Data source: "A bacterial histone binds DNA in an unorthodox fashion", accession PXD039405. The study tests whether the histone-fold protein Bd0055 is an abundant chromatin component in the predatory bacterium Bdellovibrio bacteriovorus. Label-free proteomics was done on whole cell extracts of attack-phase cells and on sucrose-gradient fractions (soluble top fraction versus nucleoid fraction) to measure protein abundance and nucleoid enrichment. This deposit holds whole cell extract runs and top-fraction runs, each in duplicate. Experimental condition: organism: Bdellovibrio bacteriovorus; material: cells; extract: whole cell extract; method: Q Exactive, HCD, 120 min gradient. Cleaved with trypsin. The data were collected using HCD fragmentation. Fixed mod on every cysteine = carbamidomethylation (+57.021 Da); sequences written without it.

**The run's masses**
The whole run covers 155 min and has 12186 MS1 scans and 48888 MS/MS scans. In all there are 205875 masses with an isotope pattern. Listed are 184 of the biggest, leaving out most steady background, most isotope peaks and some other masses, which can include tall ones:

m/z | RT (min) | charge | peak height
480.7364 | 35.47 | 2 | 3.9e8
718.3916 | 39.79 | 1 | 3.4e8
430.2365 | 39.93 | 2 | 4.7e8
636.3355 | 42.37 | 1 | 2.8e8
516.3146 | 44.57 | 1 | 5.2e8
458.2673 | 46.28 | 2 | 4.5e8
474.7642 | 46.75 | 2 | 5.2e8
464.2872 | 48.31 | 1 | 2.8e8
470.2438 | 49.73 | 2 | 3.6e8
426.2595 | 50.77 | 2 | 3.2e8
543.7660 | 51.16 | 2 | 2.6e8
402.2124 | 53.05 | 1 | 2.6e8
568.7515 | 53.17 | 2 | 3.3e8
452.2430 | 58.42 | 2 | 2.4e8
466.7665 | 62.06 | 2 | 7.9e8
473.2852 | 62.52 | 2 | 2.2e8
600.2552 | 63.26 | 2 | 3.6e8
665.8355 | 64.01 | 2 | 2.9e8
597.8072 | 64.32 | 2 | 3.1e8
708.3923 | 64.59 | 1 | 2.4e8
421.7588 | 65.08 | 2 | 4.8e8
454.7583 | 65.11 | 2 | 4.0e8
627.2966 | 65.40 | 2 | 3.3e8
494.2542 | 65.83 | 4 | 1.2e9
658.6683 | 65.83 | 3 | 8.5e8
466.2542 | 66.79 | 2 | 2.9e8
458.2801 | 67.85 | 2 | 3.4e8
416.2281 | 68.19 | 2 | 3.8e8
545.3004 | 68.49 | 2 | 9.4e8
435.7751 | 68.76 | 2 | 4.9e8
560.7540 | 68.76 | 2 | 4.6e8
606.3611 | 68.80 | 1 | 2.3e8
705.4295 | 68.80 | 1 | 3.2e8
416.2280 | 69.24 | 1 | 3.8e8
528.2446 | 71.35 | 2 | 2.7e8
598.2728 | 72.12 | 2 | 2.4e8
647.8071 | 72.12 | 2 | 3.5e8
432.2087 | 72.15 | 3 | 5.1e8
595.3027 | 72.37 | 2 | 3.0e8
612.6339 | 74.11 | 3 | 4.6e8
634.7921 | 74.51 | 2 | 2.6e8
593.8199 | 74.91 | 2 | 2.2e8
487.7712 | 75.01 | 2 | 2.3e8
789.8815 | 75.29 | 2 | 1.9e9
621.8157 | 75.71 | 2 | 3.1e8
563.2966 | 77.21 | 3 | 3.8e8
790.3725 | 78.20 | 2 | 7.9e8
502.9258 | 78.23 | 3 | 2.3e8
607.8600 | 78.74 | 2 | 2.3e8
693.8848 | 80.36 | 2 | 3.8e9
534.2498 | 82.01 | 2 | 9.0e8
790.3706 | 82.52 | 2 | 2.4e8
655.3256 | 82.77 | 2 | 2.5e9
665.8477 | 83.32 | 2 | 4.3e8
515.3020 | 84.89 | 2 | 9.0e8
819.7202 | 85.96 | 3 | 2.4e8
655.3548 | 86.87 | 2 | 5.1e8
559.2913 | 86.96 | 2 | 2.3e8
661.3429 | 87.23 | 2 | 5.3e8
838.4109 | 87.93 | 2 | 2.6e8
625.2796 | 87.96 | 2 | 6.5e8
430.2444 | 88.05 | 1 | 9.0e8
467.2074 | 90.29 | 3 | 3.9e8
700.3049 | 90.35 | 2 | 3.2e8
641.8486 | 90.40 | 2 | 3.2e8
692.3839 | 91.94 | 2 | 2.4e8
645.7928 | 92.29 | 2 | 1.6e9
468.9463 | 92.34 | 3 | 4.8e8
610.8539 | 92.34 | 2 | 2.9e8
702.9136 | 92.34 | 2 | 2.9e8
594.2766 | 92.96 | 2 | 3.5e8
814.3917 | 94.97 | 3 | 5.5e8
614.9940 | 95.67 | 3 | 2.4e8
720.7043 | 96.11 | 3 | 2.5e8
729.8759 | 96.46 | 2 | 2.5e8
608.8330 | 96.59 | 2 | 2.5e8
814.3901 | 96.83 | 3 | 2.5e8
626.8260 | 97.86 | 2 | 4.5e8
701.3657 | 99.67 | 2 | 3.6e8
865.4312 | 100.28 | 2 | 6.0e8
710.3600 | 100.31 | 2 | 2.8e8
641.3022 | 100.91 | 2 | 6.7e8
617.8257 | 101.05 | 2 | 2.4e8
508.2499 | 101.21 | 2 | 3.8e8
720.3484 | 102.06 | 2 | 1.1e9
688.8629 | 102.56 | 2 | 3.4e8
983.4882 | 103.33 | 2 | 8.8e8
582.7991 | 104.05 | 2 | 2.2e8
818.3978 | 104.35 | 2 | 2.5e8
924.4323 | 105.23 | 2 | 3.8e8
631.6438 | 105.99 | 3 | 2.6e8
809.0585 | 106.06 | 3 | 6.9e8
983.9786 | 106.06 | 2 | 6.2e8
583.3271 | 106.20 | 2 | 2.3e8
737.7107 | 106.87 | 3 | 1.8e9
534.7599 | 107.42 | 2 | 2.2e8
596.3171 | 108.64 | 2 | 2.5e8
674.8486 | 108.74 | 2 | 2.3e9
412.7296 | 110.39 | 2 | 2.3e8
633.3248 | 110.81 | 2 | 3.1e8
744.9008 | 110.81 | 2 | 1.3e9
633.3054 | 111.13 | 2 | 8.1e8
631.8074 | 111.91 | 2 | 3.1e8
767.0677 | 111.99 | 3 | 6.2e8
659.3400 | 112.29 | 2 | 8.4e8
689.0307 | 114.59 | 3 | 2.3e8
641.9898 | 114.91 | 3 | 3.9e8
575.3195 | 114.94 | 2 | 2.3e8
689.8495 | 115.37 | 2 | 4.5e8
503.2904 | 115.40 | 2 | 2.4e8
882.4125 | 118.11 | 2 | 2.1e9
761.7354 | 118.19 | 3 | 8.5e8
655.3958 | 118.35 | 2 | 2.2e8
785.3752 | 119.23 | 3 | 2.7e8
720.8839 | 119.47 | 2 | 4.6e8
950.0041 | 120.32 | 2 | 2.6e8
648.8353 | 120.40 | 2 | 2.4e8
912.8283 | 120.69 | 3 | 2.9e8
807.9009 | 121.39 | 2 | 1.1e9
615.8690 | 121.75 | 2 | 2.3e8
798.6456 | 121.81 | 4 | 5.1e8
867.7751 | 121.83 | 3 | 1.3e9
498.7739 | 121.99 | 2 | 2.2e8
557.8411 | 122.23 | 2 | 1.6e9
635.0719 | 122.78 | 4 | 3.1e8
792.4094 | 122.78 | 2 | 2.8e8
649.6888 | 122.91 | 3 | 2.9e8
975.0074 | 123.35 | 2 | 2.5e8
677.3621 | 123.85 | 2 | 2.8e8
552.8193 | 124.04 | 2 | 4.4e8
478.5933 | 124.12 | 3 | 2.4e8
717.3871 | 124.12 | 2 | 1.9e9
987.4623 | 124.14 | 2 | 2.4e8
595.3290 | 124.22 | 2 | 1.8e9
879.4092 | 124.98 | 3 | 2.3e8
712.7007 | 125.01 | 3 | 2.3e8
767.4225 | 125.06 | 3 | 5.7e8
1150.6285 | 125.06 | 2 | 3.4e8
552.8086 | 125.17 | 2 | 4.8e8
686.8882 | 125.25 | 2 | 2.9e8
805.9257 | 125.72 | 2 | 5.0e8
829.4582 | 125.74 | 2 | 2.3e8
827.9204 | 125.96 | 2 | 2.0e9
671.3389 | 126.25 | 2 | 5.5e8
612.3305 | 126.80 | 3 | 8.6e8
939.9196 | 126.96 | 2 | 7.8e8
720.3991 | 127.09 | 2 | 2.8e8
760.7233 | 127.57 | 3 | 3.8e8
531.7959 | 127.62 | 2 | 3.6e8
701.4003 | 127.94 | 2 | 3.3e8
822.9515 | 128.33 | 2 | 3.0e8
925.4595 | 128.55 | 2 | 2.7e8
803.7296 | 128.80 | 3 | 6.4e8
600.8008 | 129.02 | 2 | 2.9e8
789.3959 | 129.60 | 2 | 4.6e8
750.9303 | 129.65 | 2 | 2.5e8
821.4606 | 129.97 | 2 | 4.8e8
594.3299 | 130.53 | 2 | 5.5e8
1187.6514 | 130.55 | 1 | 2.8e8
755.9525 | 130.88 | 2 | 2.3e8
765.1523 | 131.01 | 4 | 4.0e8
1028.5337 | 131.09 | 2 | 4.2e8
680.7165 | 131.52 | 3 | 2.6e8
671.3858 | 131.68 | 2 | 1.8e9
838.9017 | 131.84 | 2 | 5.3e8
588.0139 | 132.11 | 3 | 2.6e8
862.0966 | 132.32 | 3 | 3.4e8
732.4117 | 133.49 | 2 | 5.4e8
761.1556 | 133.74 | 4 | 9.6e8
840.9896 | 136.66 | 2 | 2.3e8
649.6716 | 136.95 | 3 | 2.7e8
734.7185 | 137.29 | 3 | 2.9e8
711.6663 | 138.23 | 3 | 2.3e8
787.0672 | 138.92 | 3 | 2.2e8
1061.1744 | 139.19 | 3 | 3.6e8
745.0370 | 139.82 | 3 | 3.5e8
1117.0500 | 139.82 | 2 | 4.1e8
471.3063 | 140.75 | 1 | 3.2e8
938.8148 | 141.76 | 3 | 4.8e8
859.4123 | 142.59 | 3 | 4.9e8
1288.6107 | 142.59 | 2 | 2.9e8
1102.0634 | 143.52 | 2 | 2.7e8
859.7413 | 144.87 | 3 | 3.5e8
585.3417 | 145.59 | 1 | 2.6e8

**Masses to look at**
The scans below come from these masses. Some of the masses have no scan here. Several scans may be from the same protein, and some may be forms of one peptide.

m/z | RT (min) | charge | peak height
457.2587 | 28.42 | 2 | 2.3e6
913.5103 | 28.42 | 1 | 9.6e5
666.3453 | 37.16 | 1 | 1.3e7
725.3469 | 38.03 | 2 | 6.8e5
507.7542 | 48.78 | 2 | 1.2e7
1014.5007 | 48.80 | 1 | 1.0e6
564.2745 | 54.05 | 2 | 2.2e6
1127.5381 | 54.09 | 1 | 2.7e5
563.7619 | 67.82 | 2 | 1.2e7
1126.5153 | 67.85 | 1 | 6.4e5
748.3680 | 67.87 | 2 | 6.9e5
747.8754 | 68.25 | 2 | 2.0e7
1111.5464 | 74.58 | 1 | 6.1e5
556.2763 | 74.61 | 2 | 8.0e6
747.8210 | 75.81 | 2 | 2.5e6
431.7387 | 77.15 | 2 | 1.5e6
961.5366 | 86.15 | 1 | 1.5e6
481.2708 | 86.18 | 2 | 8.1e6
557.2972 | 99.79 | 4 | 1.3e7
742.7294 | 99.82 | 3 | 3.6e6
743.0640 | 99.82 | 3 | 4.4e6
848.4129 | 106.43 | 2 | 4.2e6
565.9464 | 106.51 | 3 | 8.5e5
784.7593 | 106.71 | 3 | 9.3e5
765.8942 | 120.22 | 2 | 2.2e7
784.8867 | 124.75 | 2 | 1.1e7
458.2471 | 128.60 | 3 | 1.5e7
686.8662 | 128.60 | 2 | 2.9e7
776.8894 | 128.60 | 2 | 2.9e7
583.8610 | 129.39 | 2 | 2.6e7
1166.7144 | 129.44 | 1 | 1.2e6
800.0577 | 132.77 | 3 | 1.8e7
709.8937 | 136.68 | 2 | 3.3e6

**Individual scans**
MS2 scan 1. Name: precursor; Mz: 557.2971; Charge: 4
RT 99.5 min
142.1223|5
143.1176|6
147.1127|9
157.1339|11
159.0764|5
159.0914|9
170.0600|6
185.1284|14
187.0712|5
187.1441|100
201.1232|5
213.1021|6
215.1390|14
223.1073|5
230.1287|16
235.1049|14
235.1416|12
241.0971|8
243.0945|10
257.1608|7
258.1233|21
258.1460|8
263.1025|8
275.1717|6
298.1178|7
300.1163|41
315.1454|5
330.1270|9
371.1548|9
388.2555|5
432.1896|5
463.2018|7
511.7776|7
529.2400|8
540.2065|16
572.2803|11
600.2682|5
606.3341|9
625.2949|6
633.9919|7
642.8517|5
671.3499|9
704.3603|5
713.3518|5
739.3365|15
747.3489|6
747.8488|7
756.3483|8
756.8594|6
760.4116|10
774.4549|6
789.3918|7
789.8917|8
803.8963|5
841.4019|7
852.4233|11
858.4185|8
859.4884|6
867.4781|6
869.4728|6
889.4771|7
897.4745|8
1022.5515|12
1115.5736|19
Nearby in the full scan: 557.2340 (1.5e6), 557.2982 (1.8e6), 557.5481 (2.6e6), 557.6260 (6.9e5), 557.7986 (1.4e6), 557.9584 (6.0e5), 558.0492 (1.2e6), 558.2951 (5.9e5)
Candidate sequences:
1) TIIALHGNPGHPEDWSLLQK (prob. 90%)
Assignments: [(147.11, "y1+"), (159.09, "Imm-W"), (187.14, "a2+"), (215.14, "b2+"), (257.16, "y2-H2O+"), (258.15, "y2-NH3+"), (275.17, "y2+"), (388.26, "y3+"), (572.28, "y15+++"), (671.35, "y18+++"), (774.45, "y6+"), (789.39, "y14++"), (789.89, "y14++ iso1"), (889.48, "y7+"), (1115.57, "y9+")]

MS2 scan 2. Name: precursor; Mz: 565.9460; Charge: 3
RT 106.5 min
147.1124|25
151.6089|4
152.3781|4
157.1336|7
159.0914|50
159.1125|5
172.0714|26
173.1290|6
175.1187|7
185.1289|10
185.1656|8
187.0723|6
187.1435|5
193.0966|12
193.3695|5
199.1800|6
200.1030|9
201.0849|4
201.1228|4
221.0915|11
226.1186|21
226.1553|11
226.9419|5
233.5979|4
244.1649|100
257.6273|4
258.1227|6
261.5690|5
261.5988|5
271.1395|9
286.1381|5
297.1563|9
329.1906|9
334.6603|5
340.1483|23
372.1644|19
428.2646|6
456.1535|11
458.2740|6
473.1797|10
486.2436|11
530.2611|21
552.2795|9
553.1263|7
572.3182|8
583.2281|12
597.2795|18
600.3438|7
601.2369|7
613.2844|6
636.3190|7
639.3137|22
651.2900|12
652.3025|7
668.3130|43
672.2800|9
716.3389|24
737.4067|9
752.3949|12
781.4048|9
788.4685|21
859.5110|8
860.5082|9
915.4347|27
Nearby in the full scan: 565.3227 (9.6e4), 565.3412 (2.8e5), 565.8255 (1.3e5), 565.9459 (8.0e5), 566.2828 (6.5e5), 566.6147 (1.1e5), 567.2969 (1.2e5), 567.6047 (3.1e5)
Candidate sequences:
1) WANPQALAQWNGDPK (prob. 99%)
Assignments: [(147.11, "y1+"), (157.13, "AL-CO internal"), (159.09, "Imm-W"), (172.07, "NG internal"), (185.13, "AL internal"), (200.10, "QA internal"), (226.12, "PQ internal"), (226.16, "y2-H2O+"), (244.16, "y2+"), (258.12, "b2+"), (297.16, "PQA internal"), (372.16, "b3+"), (473.18, "WNGD internal"), (530.26, "y5+"), (597.28, "b5+"), (651.29, "b6-NH3+"), (668.31, "b6+"), (716.34, "y6+"), (781.40, "b7+"), (915.43, "y8+")]

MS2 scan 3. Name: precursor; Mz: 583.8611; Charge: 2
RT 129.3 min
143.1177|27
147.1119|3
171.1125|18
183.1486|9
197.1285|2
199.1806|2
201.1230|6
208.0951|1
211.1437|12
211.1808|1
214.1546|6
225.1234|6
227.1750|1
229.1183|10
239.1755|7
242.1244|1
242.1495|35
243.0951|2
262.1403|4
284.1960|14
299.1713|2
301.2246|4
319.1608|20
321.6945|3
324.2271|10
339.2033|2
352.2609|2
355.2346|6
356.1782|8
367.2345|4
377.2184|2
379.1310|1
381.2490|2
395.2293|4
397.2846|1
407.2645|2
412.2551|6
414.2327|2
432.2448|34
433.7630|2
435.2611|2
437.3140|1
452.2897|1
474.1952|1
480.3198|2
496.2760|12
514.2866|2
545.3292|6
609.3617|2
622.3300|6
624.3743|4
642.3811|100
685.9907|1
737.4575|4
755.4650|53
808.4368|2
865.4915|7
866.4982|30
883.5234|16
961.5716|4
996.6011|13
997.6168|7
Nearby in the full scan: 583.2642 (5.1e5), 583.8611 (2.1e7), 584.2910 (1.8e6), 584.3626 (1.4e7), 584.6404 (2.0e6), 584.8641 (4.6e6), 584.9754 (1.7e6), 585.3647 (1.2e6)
Candidate sequences:
1) GLLQLPILGDK (prob. 99%)
Assignments: [(143.12, "a2+"), (147.11, "y1+"), (171.11, "b2+"), (183.15, "LP-CO internal"), (199.18, "LL-CO internal"), (211.14, "LP internal"), (214.15, "LQ-CO internal"), (227.18, "LL internal"), (242.15, "LQ internal"), (262.14, "y2+"), (284.20, "b3+"), (319.16, "y3+"), (321.69, "y6++"), (324.23, "LPI internal"), (339.20, "QLP internal"), (355.23, "LLQ internal"), (381.25, "PILG internal"), (395.23, "b4-NH3+"), (412.26, "b4+"), (414.23, "y4-H2O+"), (432.24, "y4+"), (437.31, "LPIL internal"), (452.29, "LQLP internal"), (496.28, "PILGD internal"), (545.33, "y5+"), (624.37, "y6-H2O+"), (642.38, "y6+"), (737.46, "y7-H2O+"), (755.47, "y7+"), (866.50, "y8-NH3+"), (883.52, "y8+"), (996.60, "y9+")]

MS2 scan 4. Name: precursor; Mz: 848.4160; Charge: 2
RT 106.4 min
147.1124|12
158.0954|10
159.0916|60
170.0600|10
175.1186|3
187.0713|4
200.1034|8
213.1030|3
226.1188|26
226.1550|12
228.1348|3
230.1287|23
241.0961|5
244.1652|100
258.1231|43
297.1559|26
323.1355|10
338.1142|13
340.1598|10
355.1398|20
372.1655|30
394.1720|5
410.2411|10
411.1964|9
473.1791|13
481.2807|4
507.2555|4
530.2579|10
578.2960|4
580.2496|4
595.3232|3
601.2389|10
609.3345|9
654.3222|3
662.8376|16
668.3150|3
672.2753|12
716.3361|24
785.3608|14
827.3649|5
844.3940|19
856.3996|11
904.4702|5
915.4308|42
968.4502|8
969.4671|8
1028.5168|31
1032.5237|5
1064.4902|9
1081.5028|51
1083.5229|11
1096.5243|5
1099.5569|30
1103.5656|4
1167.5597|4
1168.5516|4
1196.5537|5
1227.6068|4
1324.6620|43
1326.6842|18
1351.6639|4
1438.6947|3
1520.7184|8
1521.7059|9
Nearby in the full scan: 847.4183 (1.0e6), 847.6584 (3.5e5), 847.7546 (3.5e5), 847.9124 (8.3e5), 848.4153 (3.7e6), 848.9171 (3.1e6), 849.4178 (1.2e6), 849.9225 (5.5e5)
Same neutral mass as scan 2, at another charge and at about the same time. The peaks in common include that scan's b2+, b3+, b6+, y1+, y2+, y5+, y6+ and y8+.
Candidate sequences:
1) WANPQALAQWNGDPK (prob. 99%)
Assignments: [(147.11, "y1+"), (159.09, "Imm-W"), (200.10, "QA internal"), (226.12, "PQ internal"), (226.16, "y2-H2O+"), (230.13, "a2+"), (244.17, "y2+"), (258.12, "b2+"), (297.16, "PQA internal"), (340.16, "NPQ internal"), (355.14, "b3-NH3+"), (372.17, "b3+"), (410.24, "PQAL internal"), (411.20, "ANPQ internal"), (473.18, "WNGD internal"), (530.26, "y5+"), (580.25, "b5-NH3+"), (609.33, "PQALAQ internal"), (654.32, "y12-NH3++"), (662.84, "y12++"), (668.32, "b6+"), (716.34, "y6+"), (827.36, "y7-NH3+"), (844.39, "y7+"), (915.43, "y8+"), (1028.52, "y9+"), (1099.56, "y10+"), (1227.61, "y11+"), (1324.66, "y12+"), (1438.69, "y13+")]

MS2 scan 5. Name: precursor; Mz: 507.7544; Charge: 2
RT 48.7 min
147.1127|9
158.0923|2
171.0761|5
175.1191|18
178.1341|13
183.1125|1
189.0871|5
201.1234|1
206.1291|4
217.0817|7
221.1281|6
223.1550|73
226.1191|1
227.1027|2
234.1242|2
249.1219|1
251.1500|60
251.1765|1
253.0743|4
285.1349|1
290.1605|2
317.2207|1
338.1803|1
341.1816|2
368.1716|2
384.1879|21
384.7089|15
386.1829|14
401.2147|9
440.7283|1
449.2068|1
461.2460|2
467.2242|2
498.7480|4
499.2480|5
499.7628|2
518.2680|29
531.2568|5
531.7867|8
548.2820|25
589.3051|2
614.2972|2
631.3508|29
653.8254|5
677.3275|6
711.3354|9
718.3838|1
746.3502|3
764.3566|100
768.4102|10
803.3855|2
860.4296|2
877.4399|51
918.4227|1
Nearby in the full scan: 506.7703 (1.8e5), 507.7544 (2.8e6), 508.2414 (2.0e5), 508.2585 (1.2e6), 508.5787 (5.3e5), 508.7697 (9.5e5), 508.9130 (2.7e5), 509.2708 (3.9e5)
Candidate sequences:
1) HLSEFPER (prob. 99%)
Assignments: [(158.09, "y1-NH3+"), (175.12, "y1+"), (183.11, "LS-H2O internal"), (189.09, "SE-CO internal"), (201.12, "LS internal"), (217.08, "SE internal"), (223.16, "a2+"), (227.10, "PE internal"), (251.15, "b2+"), (338.18, "b3+"), (384.19, "y3-NH3+"), (401.21, "y3+"), (467.22, "b4+"), (498.75, "parent-H2O++"), (499.25, "parent-H2O++ iso1"), (531.26, "y4-NH3+"), (548.28, "y4+"), (614.30, "b5+"), (677.33, "y5+"), (746.35, "y6-H2O+"), (764.36, "y6+"), (877.44, "y7+")]

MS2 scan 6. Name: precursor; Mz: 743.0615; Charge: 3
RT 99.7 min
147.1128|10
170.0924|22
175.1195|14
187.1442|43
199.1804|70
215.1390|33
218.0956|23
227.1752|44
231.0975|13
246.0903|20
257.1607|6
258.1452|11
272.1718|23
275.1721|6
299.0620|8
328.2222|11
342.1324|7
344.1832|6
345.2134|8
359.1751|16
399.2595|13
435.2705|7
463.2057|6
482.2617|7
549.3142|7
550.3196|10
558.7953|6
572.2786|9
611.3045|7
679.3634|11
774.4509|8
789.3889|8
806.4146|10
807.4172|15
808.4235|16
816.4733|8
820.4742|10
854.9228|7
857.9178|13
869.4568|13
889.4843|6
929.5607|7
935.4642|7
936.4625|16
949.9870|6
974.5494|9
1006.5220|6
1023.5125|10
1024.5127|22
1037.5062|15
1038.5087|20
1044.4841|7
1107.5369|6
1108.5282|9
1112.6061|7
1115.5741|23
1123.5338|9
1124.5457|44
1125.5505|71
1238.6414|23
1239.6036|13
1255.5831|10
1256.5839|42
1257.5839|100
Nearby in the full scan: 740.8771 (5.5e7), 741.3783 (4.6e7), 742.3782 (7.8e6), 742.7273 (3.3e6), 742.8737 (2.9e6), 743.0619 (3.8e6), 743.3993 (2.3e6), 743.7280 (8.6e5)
Candidate sequences:
1) TIIALHGNPGHPEDWSLLQK isolated at M+1 (prob. 99%)
Assignments: [(147.11, "y1+"), (187.14, "a2+"), (215.14, "b2+"), (257.16, "y2-H2O+"), (258.15, "y2-NH3+"), (275.17, "y2+"), (328.22, "b3+"), (342.13, "PED internal"), (399.26, "b4+"), (435.27, "IALH internal"), (774.45, "y6+"), (789.39, "y14++"), (820.47, "b8+"), (857.92, "y15++"), (889.48, "y7+"), (949.99, "y17++"), (974.55, "b10+"), (1006.52, "y18++"), (1115.57, "y9+")]

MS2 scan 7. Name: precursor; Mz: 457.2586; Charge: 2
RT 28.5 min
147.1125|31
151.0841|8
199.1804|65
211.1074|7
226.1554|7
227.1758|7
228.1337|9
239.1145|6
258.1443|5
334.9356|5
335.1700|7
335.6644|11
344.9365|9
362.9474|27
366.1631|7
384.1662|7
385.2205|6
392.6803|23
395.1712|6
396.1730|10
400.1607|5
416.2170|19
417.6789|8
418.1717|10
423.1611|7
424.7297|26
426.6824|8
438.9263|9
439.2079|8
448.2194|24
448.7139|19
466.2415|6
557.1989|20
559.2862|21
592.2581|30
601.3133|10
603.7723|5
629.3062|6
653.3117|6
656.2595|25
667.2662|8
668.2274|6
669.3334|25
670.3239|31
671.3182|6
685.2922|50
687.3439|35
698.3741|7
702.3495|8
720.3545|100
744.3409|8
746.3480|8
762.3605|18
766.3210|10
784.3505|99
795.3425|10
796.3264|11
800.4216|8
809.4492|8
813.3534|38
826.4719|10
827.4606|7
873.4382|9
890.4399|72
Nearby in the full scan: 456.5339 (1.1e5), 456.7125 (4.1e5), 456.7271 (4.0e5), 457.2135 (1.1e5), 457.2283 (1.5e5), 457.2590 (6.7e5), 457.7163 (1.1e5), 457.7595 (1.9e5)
Candidate sequences:
1) LIQSSHTK (prob. 98%)
Assignments: [(147.11, "y1+"), (199.18, "a2+"), (227.18, "b2+"), (335.17, "y6-H2O++"), (335.66, "y6-NH3++"), (385.22, "y3+"), (416.22, "IQSS internal"), (559.29, "y5+"), (669.33, "y6-H2O+"), (670.32, "y6-NH3+"), (687.34, "y6+"), (800.42, "y7+")]

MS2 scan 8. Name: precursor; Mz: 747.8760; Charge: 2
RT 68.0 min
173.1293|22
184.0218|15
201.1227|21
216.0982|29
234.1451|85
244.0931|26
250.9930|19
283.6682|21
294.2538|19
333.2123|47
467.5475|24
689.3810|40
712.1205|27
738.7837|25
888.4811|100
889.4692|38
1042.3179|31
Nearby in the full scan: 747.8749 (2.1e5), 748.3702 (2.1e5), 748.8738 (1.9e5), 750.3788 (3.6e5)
Candidate sequences:
1) ISQDYAQNEIVSK (prob. 90%)
Assignments: [(173.13, "a2+"), (201.12, "b2+"), (216.10, "SQ internal"), (234.15, "y2+"), (244.09, "QD internal"), (333.21, "y3+"), (689.38, "y6+"), (888.48, "y8+")]

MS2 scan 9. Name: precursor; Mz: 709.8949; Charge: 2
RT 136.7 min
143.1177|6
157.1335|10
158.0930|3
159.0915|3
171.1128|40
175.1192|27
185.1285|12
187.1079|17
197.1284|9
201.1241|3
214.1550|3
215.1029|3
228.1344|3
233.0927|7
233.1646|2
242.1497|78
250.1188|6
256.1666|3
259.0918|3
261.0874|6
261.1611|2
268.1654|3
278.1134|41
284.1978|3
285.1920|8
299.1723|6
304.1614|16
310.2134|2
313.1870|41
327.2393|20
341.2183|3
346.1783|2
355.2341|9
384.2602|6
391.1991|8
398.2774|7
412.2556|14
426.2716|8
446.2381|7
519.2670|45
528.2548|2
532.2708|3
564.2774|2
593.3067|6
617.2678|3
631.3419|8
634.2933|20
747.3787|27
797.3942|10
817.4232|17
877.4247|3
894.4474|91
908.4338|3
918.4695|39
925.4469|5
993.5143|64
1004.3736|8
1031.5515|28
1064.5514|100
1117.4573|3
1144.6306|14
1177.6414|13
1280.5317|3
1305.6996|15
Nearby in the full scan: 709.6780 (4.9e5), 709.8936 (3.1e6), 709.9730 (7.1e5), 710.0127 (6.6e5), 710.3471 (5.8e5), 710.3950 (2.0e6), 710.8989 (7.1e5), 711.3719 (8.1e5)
Candidate sequences:
1) IGAIAVFLDSWAR (prob. 99%)
Assignments: [(143.12, "a2+"), (157.13, "AI-CO internal"), (158.09, "y1-NH3+"), (159.09, "Imm-W"), (171.11, "b2+"), (175.12, "y1+"), (185.13, "AI internal"), (214.16, "a3+"), (233.16, "FL-CO internal"), (242.15, "b3+"), (256.17, "AIA internal"), (261.16, "FL internal"), (284.20, "IAV internal"), (313.19, "GAIA internal"), (327.24, "a4+"), (355.23, "b4+"), (398.28, "a5+"), (426.27, "b5+"), (519.27, "y4+"), (617.27, "y5-NH3+"), (634.29, "y5+"), (747.38, "y6+"), (877.42, "y7-NH3+"), (894.45, "y7+"), (993.51, "y8+"), (1064.55, "y9+"), (1177.64, "y10+"), (1305.70, "y12+")]

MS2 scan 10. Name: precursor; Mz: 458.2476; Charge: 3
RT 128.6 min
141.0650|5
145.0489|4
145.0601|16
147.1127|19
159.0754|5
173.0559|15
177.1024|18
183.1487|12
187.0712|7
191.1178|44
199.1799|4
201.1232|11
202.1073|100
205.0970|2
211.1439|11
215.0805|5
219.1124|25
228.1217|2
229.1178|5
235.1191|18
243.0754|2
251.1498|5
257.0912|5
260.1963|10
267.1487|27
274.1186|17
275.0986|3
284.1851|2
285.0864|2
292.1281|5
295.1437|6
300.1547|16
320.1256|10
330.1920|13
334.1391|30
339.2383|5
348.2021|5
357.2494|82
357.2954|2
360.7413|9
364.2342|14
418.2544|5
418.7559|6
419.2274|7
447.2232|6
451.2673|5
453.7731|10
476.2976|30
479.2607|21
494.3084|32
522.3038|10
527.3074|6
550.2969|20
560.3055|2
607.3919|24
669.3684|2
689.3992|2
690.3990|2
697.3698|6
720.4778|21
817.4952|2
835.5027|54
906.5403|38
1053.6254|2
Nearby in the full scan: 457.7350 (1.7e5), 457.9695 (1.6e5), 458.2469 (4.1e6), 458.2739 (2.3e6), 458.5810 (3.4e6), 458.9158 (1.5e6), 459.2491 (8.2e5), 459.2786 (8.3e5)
Candidate sequences:
1) DGFFADLIHPLK (prob. 99%)
Assignments: [(145.06, "a2+"), (147.11, "y1+"), (173.06, "b2+"), (260.20, "y2+"), (292.13, "a3+"), (300.15, "ADL internal"), (320.13, "b3+"), (334.14, "FAD internal"), (339.24, "y3-H2O+"), (348.20, "IHP internal"), (357.25, "y3+"), (360.74, "y6++"), (364.23, "LIH internal"), (418.25, "y7++"), (447.22, "FADL internal"), (453.77, "y8++"), (476.30, "y4-H2O+"), (479.26, "DLIH internal"), (494.31, "y4+"), (527.31, "y9++"), (607.39, "y5+"), (720.48, "y6+"), (817.50, "y7-H2O+"), (835.50, "y7+"), (906.54, "y8+")]

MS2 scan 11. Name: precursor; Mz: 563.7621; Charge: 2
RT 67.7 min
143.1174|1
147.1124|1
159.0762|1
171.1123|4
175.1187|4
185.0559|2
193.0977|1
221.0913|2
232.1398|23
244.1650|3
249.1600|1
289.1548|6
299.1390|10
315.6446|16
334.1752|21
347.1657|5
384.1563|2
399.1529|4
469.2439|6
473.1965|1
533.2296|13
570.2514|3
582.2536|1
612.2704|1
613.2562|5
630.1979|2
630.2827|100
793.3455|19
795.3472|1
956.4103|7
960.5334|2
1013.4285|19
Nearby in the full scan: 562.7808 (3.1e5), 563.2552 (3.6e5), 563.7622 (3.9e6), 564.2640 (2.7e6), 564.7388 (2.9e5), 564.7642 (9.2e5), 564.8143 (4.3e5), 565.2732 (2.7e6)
Candidate sequences:
1) IGYYPGEDGR (prob. 99%)
Assignments: [(143.12, "a2+"), (171.11, "b2+"), (175.12, "y1+"), (193.10, "GY-CO internal"), (221.09, "GY internal"), (232.14, "y2+"), (315.64, "y6++"), (334.18, "b3+"), (347.17, "y3+"), (384.16, "GYY internal"), (399.15, "PGED internal"), (533.23, "y5+"), (612.27, "y6-H2O+"), (613.26, "y6-NH3+"), (630.28, "y6+"), (793.35, "y7+"), (956.41, "y8+"), (1013.43, "y9+")]

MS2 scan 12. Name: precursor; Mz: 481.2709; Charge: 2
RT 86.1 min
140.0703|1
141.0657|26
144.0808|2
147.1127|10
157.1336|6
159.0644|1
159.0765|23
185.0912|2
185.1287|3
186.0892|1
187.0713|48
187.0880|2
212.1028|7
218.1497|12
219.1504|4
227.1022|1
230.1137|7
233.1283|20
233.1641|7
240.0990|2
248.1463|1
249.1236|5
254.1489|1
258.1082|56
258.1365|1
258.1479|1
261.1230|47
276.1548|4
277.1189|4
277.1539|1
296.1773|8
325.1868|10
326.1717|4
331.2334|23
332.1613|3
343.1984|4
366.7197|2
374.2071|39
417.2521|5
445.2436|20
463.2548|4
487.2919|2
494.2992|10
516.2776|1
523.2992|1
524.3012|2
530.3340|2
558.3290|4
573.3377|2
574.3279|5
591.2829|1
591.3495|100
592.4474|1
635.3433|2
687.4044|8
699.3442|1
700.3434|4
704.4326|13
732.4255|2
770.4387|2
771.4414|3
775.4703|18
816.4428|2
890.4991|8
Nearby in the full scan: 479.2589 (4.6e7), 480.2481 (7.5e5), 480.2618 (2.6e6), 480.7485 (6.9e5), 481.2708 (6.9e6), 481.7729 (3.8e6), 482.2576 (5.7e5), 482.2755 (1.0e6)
Candidate sequences:
1) ADALPYLAK (prob. 99%)
Assignments: [(147.11, "y1+"), (157.13, "AL-CO internal"), (159.08, "a2+"), (185.13, "AL internal"), (187.07, "b2+"), (218.15, "y2+"), (219.15, "y2+ iso1"), (230.11, "a3+"), (233.13, "PY-CO internal"), (240.10, "b3-H2O+"), (258.11, "b3+"), (261.12, "PY internal"), (277.15, "YL internal"), (296.18, "y5++"), (331.23, "y3+"), (374.21, "LPY internal"), (445.24, "ALPY internal"), (487.29, "LPYL internal"), (494.30, "y4+"), (574.33, "y5-NH3+"), (591.35, "y5+"), (687.40, "y6-NH3+"), (704.43, "y6+"), (775.47, "y7+"), (890.50, "y8+")]

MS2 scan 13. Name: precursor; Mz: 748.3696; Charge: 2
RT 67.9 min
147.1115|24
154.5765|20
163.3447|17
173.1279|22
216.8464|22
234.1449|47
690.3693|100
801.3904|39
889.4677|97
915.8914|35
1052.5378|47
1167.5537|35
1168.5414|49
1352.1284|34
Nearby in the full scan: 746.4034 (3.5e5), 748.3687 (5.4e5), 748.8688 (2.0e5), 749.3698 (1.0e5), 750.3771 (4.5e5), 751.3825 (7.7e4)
Compared with scan 8, the neutral mass is about 0.99 Da heavier. Shared peaks include scan 8's y2+. Moved by the same mass: that scan's y6+ to 690.37, y8+ to 889.47.
Candidate sequences:
1) ISQDYAQN[+0.9840]EIVSK (prob. 90%)
Assignments: [(147.11, "y1+"), (173.13, "a2+"), (234.14, "y2+"), (690.37, "y6+"), (801.39, "y7-NH3+"), (889.47, "y8+"), (1052.54, "y9+"), (1167.55, "y10+")]

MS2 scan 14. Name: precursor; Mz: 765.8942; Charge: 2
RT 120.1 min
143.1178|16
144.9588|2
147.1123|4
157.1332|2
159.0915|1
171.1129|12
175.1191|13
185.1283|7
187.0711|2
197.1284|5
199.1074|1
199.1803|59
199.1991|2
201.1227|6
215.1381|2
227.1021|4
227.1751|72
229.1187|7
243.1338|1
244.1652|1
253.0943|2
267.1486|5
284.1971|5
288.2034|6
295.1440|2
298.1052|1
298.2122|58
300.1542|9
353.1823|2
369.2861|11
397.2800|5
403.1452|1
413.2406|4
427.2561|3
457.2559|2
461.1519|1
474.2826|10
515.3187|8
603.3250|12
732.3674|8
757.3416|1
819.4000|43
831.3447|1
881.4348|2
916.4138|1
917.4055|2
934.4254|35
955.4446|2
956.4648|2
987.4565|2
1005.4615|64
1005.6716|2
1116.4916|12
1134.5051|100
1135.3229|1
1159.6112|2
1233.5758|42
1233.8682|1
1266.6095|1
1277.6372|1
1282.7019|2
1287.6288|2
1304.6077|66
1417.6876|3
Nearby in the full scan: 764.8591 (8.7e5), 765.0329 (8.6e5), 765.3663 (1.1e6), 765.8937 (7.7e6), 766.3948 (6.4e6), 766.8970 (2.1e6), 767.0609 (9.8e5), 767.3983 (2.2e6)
Candidate sequences:
1) LLAVEADSEEWIR (prob. 99%)
Assignments: [(143.12, "AV-CO internal"), (157.13, "LA-CO internal"), (159.09, "Imm-W"), (171.11, "AV internal"), (175.12, "y1+"), (185.13, "LA internal"), (187.07, "AD internal"), (199.18, "a2+"), (201.12, "VE-CO internal"), (227.18, "b2+"), (229.12, "VE internal"), (284.20, "LAV internal"), (288.20, "y2+"), (298.21, "b3+"), (300.15, "AVE internal"), (369.29, "a4+"), (397.28, "b4+"), (403.15, "EADS internal"), (413.24, "LAVE internal"), (457.26, "y3-NH3+"), (461.15, "DSEE internal"), (474.28, "y3+"), (603.33, "y4+"), (732.37, "y5+"), (819.40, "y6+"), (916.41, "y7-H2O+"), (917.41, "y7-NH3+"), (934.43, "y7+"), (987.46, "y8-H2O+"), (1005.46, "y8+"), (1116.49, "y9-H2O+"), (1134.51, "y9+"), (1233.58, "y10+"), (1304.61, "y11+"), (1417.69, "y12+")]

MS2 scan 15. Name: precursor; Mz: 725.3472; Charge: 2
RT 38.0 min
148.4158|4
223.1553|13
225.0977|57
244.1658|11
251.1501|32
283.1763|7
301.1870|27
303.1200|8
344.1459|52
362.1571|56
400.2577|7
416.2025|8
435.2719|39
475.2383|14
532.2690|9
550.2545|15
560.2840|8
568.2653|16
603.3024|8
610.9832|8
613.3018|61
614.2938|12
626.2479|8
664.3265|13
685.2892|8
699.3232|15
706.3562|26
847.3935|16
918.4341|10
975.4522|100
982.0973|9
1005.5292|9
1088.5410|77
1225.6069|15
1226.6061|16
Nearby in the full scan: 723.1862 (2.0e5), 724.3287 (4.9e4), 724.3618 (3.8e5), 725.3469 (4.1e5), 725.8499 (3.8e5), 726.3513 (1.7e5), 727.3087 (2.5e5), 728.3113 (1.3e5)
Candidate sequences:
1) SHHLGASAECVGPK (prob. 99%)
Assignments: [(223.16, "HL-CO internal"), (225.10, "b2+"), (244.17, "y2+"), (251.15, "HL internal"), (283.18, "y3-H2O+"), (301.19, "y3+"), (344.15, "b3-H2O+"), (362.16, "b3+"), (400.26, "y4+"), (475.24, "b4+"), (532.27, "b5+"), (560.28, "y5+"), (603.30, "b6+"), (613.30, "y12++"), (847.39, "y8+"), (918.43, "y9+"), (975.45, "y10+"), (1088.54, "y11+"), (1225.61, "y12+"), (1226.61, "y12+ iso1")]

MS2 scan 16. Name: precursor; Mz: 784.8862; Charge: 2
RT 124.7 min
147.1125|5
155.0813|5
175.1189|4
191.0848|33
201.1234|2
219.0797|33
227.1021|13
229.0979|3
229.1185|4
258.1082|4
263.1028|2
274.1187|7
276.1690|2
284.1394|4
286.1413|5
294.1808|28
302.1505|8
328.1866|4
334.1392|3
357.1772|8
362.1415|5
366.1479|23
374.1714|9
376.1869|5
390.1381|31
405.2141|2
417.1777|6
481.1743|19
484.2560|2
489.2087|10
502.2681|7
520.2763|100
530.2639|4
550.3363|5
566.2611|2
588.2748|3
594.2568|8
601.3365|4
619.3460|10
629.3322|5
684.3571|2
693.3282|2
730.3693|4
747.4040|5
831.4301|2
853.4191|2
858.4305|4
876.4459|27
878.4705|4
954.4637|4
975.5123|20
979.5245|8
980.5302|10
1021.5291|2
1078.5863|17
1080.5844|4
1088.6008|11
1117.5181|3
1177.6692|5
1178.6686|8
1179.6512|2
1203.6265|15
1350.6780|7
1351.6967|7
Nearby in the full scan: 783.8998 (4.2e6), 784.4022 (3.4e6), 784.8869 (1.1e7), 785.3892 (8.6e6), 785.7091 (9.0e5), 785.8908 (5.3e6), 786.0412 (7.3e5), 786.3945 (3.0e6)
Candidate sequences:
1) M[+15.9949]AFDLVEQVPEFK (prob. 99%)
Assignments: [(147.11, "y1+"), (155.08, "b2-CH4SO+"), (191.08, "a2+"), (201.12, "DL-CO internal"), (219.08, "b2+"), (227.10, "PE internal"), (229.12, "DL internal"), (258.11, "EQ internal"), (263.10, "FD internal"), (276.17, "y2-H2O+"), (294.18, "y2+"), (302.15, "b3-CH4SO+"), (328.19, "DLV internal"), (334.14, "AFD internal"), (357.18, "VEQ internal"), (366.15, "b3+"), (374.17, "PEF internal"), (376.19, "FDL internal"), (405.21, "y3-H2O+"), (417.18, "b4-CH4SO+"), (481.17, "b4+"), (502.27, "y4-H2O+"), (520.28, "y4+"), (530.26, "b5-CH4SO+"), (566.26, "a5+"), (594.26, "b5+"), (601.34, "y5-H2O+"), (619.35, "y5+"), (629.33, "b6-CH4SO+"), (693.33, "b6+"), (730.37, "y6-NH3+"), (747.40, "y6+"), (858.43, "y7-H2O+"), (876.45, "y7+"), (975.51, "y8+"), (1088.60, "y9+"), (1203.63, "y10+")]

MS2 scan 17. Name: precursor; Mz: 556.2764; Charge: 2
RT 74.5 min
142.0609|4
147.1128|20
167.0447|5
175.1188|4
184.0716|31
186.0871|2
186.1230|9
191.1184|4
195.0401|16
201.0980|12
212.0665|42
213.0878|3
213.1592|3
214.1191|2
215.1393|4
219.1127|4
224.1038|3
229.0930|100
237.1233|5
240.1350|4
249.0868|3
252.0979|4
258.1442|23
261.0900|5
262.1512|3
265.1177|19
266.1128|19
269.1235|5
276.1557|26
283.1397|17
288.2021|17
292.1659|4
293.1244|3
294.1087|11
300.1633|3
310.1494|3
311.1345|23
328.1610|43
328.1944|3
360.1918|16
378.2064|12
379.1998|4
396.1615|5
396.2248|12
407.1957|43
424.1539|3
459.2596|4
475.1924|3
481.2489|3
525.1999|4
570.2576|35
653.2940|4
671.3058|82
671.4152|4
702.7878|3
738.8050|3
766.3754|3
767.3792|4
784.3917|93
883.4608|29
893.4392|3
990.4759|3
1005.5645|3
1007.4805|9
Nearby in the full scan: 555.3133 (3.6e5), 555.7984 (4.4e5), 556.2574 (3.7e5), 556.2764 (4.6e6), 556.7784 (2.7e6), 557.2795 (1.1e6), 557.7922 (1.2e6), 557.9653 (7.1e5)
Candidate sequences:
1) NNVITYMEK (prob. 99%)
Assignments: [(147.11, "y1+"), (186.12, "NV-CO internal"), (201.10, "a2+"), (212.07, "b2-NH3+"), (213.16, "VI internal"), (214.12, "NV internal"), (215.14, "IT internal"), (229.09, "b2+"), (237.12, "TY-CO internal"), (258.14, "y2-H2O+"), (261.09, "ME internal"), (265.12, "TY internal"), (276.16, "y2+"), (300.16, "a3+"), (310.15, "b3-H2O+"), (311.13, "b3-NH3+"), (328.16, "b3+"), (396.16, "TYM internal"), (407.20, "y3+"), (424.15, "YME internal"), (525.20, "TYME internal"), (570.26, "y4+"), (653.29, "y5-H2O+"), (671.31, "y5+"), (766.38, "y6-H2O+"), (784.39, "y6+"), (883.46, "y7+")]

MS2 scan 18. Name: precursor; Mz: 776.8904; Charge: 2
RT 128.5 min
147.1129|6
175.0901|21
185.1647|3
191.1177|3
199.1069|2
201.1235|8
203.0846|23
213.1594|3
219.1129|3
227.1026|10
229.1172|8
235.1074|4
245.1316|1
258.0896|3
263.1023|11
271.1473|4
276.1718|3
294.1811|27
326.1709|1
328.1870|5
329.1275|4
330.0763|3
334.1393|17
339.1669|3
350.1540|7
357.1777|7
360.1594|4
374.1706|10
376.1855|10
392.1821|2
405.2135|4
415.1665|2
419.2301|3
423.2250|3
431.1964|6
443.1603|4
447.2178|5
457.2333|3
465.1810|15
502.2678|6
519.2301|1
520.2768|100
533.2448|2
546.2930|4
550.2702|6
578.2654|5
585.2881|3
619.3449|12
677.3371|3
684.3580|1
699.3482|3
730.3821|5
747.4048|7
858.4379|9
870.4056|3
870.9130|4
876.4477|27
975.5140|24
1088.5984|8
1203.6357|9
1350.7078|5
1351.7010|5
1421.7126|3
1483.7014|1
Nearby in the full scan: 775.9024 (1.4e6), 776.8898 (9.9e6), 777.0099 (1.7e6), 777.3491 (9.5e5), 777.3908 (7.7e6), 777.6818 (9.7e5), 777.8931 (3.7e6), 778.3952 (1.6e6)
Compared with scan 16, the neutral mass is about 15.99 Da lighter. The peaks in common include scan 16's y2+, y4+, y5+, y6+, y7+, y8+, y9+ and y10+. Shifted by that mass: that scan's b2+ to 203.08, b3+ to 350.15, b4+ to 465.18, b5+ to 578.27, b6+ to 677.34.
Candidate sequences:
1) MAFDLVEQVPEFK (prob. 99%)
Assignments: [(147.11, "y1+"), (175.09, "a2+"), (185.16, "LV-CO internal"), (191.12, "AF-CO internal"), (199.11, "PE-CO internal"), (201.12, "DL-CO internal"), (203.08, "b2+"), (213.16, "LV internal"), (219.11, "AF internal"), (227.10, "PE internal"), (229.12, "DL internal"), (235.11, "FD-CO internal"), (263.10, "FD internal"), (276.17, "y2-H2O+"), (294.18, "y2+"), (326.17, "VPE internal"), (328.19, "DLV internal"), (334.14, "AFD internal"), (339.17, "VEQ-H2O internal"), (350.15, "b3+"), (357.18, "VEQ internal"), (374.17, "PEF internal"), (376.19, "FDL internal"), (405.21, "y3-H2O+"), (423.23, "y3+"), (457.23, "DLVE internal"), (465.18, "b4+"), (502.27, "y4-H2O+"), (520.28, "y4+"), (550.27, "a5+"), (578.27, "b5+"), (619.34, "y5+"), (677.34, "b6+"), (730.38, "y6-NH3+"), (747.40, "y6+"), (858.44, "y7-H2O+"), (876.45, "y7+"), (975.51, "y8+"), (1088.60, "y9+"), (1203.64, "y10+"), (1350.71, "y11+"), (1351.70, "y11+ iso1")]

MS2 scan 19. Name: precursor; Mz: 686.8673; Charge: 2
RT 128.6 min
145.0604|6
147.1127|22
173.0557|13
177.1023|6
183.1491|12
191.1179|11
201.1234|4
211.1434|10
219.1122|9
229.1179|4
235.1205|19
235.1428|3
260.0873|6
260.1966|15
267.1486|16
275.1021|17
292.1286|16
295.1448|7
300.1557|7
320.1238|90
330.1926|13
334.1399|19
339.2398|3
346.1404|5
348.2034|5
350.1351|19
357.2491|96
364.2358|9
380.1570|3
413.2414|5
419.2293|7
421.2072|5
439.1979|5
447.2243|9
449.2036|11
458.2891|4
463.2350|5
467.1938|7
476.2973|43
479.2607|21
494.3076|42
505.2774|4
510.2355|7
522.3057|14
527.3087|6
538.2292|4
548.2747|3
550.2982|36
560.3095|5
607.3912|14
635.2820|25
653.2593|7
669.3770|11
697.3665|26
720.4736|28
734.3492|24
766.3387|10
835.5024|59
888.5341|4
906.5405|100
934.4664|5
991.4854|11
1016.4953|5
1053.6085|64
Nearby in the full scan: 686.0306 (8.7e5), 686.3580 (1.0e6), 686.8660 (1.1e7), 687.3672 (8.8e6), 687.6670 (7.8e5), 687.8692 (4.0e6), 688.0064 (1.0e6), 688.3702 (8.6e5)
The same neutral mass as scan 10, in a different charge state and at about the same time. The peaks in common include that scan's y2+, y3+, y4+, y5+, y6+, y7+, y8+ and y9++.
Candidate sequences:
1) DGFFADLIHPLK (prob. 99%)
Assignments: [(145.06, "a2+"), (147.11, "y1+"), (173.06, "b2+"), (183.15, "PL-CO internal"), (191.12, "FA-CO internal"), (201.12, "DL-CO internal"), (211.14, "PL internal"), (219.11, "FA internal"), (229.12, "DL internal"), (235.12, "HP internal"), (260.20, "y2+"), (267.15, "FF-CO internal"), (292.13, "a3+"), (295.14, "FF internal"), (300.16, "ADL internal"), (320.12, "b3+"), (334.14, "FAD internal"), (339.24, "y3-H2O+"), (348.20, "IHP internal"), (357.25, "y3+"), (364.24, "LIH internal"), (413.24, "ADLI internal"), (439.20, "a4+"), (447.22, "FADL internal"), (467.19, "b4+"), (476.30, "y4-H2O+"), (479.26, "DLIH internal"), (494.31, "y4+"), (510.24, "a5+"), (527.31, "y9++"), (538.23, "b5+"), (607.39, "y5+"), (653.26, "b6+"), (720.47, "y6+"), (766.34, "b7+"), (835.50, "y7+"), (888.53, "y8-H2O+"), (906.54, "y8+"), (1053.61, "y9+")]

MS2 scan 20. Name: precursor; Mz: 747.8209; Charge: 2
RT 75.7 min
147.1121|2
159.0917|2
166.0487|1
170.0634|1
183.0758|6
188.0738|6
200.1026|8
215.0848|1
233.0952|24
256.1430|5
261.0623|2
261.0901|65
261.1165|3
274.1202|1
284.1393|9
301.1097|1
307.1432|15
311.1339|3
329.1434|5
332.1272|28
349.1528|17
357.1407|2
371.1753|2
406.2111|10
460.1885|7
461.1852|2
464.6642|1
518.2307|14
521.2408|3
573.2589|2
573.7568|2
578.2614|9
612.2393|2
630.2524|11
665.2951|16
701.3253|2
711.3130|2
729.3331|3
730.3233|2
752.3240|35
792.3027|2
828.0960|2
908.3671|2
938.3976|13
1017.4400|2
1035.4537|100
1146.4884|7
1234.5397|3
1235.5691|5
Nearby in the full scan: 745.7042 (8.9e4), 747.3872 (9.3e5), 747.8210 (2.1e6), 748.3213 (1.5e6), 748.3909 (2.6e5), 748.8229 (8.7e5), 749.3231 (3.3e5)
Candidate sequences:
1) MEAQPWSSGDVCK (prob. 99%)
Assignments: [(147.11, "y1+"), (159.09, "Imm-W"), (200.10, "AQ internal"), (233.10, "a2+"), (256.14, "PW-CO internal"), (261.09, "b2+"), (274.12, "WS internal"), (284.14, "PW internal"), (307.14, "y2+"), (311.13, "EAQ-H2O internal"), (329.14, "EAQ internal"), (332.13, "b3+"), (406.21, "y3+"), (460.19, "b4+"), (461.19, "y8-NH3++"), (518.23, "y9++"), (521.24, "y4+"), (573.26, "y10-H2O++"), (573.76, "y10-H2O++ iso1"), (578.26, "y5+"), (630.25, "PWSSGD internal"), (665.30, "y6+"), (752.32, "y7+"), (938.40, "y8+"), (1017.44, "y9-H2O+"), (1035.45, "y9+"), (1146.49, "y10-NH3+"), (1234.54, "y11+")]

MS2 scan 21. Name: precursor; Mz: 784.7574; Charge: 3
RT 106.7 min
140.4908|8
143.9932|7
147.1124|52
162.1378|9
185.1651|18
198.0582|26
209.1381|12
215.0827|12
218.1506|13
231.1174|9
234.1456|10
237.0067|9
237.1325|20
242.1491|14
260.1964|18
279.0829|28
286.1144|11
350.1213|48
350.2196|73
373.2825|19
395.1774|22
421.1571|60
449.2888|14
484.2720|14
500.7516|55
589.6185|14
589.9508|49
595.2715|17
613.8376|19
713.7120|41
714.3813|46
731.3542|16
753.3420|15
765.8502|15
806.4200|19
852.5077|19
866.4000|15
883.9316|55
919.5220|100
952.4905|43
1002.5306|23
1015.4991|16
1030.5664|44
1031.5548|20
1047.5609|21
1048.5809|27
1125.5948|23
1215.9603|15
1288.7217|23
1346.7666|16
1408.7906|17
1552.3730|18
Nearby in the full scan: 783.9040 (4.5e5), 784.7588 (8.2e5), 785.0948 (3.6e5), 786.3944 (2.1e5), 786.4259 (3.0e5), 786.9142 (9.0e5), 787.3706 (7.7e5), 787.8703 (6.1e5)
Candidate sequences:
1) IVHVDNAGHGLLWSHVQDILK isolated at M+1 (prob. 99%)
Assignments: [(147.11, "y1+"), (185.17, "a2+"), (260.20, "y2+"), (350.22, "b3+"), (373.28, "y3+"), (449.29, "b4+"), (500.75, "b10++"), (613.84, "b12++"), (713.71, "y19+++"), (806.42, "b8+"), (852.51, "y7+"), (1125.59, "y9+"), (1408.79, "y12+")]

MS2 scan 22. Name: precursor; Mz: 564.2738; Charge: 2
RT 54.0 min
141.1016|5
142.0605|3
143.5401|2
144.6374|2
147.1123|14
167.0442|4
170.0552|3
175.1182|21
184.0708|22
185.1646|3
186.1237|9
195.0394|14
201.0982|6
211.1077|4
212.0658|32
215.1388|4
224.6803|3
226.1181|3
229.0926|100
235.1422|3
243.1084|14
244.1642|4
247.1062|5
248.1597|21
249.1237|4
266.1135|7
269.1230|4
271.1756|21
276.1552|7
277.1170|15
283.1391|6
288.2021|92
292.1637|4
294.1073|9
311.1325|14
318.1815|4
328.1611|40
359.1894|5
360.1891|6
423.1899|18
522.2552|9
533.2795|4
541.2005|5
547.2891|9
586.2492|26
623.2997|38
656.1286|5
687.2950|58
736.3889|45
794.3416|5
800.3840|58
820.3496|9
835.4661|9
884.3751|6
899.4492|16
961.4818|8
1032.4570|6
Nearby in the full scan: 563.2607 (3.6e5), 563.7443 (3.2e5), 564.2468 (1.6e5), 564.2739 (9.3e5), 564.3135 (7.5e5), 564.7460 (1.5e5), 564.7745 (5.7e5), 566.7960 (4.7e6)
Against scan 17, the neutral mass is about 15.99 Da heavier. The peaks in common include that scan's b2+, b3+, y1+ and y2+. Shifted by that mass: scan 17's y3+ to 423.19, y4+ to 586.25, y5+ to 687.30, y6+ to 800.38, y7+ to 899.45.
Candidate sequences:
1) NNVITYM[+15.9949]EK (prob. 99%)
Assignments: [(147.11, "y1+"), (201.10, "a2+"), (212.07, "b2-NH3+"), (215.14, "IT internal"), (229.09, "b2+"), (276.16, "y2+"), (311.13, "b3-NH3+"), (328.16, "b3+"), (359.19, "y3-CH4SO+"), (423.19, "y3+"), (522.26, "y4-CH4SO+"), (586.25, "y4+"), (623.30, "y5-CH4SO+"), (687.30, "y5+"), (736.39, "y6-CH4SO+"), (800.38, "y6+"), (899.45, "y7+")]

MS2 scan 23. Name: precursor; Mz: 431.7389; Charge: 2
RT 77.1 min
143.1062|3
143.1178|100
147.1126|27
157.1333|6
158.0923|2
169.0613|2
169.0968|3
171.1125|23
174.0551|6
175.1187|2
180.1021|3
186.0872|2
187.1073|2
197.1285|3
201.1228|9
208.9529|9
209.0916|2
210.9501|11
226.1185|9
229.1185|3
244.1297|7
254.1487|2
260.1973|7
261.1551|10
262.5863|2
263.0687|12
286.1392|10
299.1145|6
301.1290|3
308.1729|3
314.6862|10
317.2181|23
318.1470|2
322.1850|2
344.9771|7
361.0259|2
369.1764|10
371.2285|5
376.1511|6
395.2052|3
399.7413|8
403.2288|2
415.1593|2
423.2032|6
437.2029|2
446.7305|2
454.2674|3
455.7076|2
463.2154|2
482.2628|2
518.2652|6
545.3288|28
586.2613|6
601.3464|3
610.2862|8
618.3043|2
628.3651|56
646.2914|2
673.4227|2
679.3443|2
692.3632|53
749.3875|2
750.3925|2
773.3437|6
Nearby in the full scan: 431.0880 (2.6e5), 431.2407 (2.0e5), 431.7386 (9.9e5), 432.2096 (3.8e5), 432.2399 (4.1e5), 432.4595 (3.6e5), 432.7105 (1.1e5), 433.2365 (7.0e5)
Candidate sequences:
1) GLM[+15.9949]DIGIK (prob. 99%)
Assignments: [(143.12, "a2+"), (147.11, "y1+"), (171.11, "b2+"), (201.12, "DI-CO internal"), (229.12, "DI internal"), (254.15, "b3-CH4SO+"), (260.20, "y2+"), (263.07, "M[+15.9949]D internal"), (286.14, "DIG internal"), (317.22, "y3+"), (318.15, "b3+"), (369.18, "b4-CH4SO+"), (371.23, "y7-CH4SO++"), (376.15, "LM[+15.9949]D internal"), (399.74, "parent-CH4SO++"), (403.23, "y7++"), (415.16, "b4-H2O+"), (482.26, "b5-CH4SO+"), (545.33, "y5+"), (628.37, "y6-CH4SO+"), (692.36, "y6+")]

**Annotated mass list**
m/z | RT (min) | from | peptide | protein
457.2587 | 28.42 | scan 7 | LIQSSHTK | AMP-ligase (Q6MIK4)
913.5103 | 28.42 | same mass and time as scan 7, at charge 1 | LIQSSHTK | AMP-ligase (Q6MIK4)
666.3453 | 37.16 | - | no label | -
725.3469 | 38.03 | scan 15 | SHHLGASAECVGPK | AMP-ligase (Q6MIK4)
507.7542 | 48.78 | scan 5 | HLSEFPER | AMP-ligase (Q6MIK4)
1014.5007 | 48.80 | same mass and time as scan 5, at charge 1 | HLSEFPER | AMP-ligase (Q6MIK4)
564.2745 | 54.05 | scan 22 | NNVITYM[+15.9949]EK | AMP-ligase (Q6MIK4)
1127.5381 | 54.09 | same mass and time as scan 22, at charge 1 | NNVITYM[+15.9949]EK | AMP-ligase (Q6MIK4)
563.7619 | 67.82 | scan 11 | IGYYPGEDGR | AMP-ligase (Q6MIK4)
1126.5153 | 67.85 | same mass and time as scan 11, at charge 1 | IGYYPGEDGR | AMP-ligase (Q6MIK4)
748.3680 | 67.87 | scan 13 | ISQDYAQN[+0.9840]EIVSK | AMP-ligase (Q6MIK4)
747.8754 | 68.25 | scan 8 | ISQDYAQNEIVSK | AMP-ligase (Q6MIK4)
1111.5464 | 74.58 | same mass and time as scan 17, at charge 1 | NNVITYMEK | AMP-ligase (Q6MIK4)
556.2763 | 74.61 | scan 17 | NNVITYMEK | AMP-ligase (Q6MIK4)
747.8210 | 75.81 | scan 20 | MEAQPWSSGDVCK | AMP-ligase (Q6MIK4)
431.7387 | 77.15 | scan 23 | GLM[+15.9949]DIGIK | AMP-ligase (Q6MIK4)
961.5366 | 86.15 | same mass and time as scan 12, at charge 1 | ADALPYLAK | AMP-ligase (Q6MIK4)
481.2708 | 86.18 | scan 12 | ADALPYLAK | AMP-ligase (Q6MIK4)
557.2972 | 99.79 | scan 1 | TIIALHGNPGHPEDWSLLQK | AMP-ligase (Q6MIK4)
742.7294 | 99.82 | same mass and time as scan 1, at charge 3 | TIIALHGNPGHPEDWSLLQK | AMP-ligase (Q6MIK4)
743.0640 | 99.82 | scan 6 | TIIALHGNPGHPEDWSLLQK isolated at M+1 | AMP-ligase (Q6MIK4)
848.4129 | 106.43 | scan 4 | WANPQALAQWNGDPK | AMP-ligase (Q6MIK4)
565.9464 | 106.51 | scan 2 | WANPQALAQWNGDPK | AMP-ligase (Q6MIK4)
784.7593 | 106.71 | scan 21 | IVHVDNAGHGLLWSHVQDILK isolated at M+1 | AMP-ligase (Q6MIK4)
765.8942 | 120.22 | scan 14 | LLAVEADSEEWIR | AMP-ligase (Q6MIK4)
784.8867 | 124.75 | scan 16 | M[+15.9949]AFDLVEQVPEFK | AMP-ligase (Q6MIK4)
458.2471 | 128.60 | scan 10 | DGFFADLIHPLK | AMP-ligase (Q6MIK4)
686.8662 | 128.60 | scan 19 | DGFFADLIHPLK | AMP-ligase (Q6MIK4)
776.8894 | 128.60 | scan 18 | MAFDLVEQVPEFK | AMP-ligase (Q6MIK4)
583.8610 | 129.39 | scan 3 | GLLQLPILGDK | AMP-ligase (Q6MIK4)
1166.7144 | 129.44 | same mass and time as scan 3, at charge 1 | GLLQLPILGDK | AMP-ligase (Q6MIK4)
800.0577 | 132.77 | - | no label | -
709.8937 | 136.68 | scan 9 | IGAIAVFLDSWAR | AMP-ligase (Q6MIK4)

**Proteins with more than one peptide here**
- Scans 1, 2, 3, 4, 5, 6, 7, 8, 9, 10, 11, 12, 13, 14, 15, 16, 17, 18, 19, 20, 21, 22 and 23: 17 peptides of AMP-ligase (Bd3151, Q6MIK4). These scans cover residues 3-22, 31-43, 97-115, 118-138, 159-171, 184-196, 202-222, 239-265, 270-284, 307-314, 339-365 and 372-384 of its 805 residues.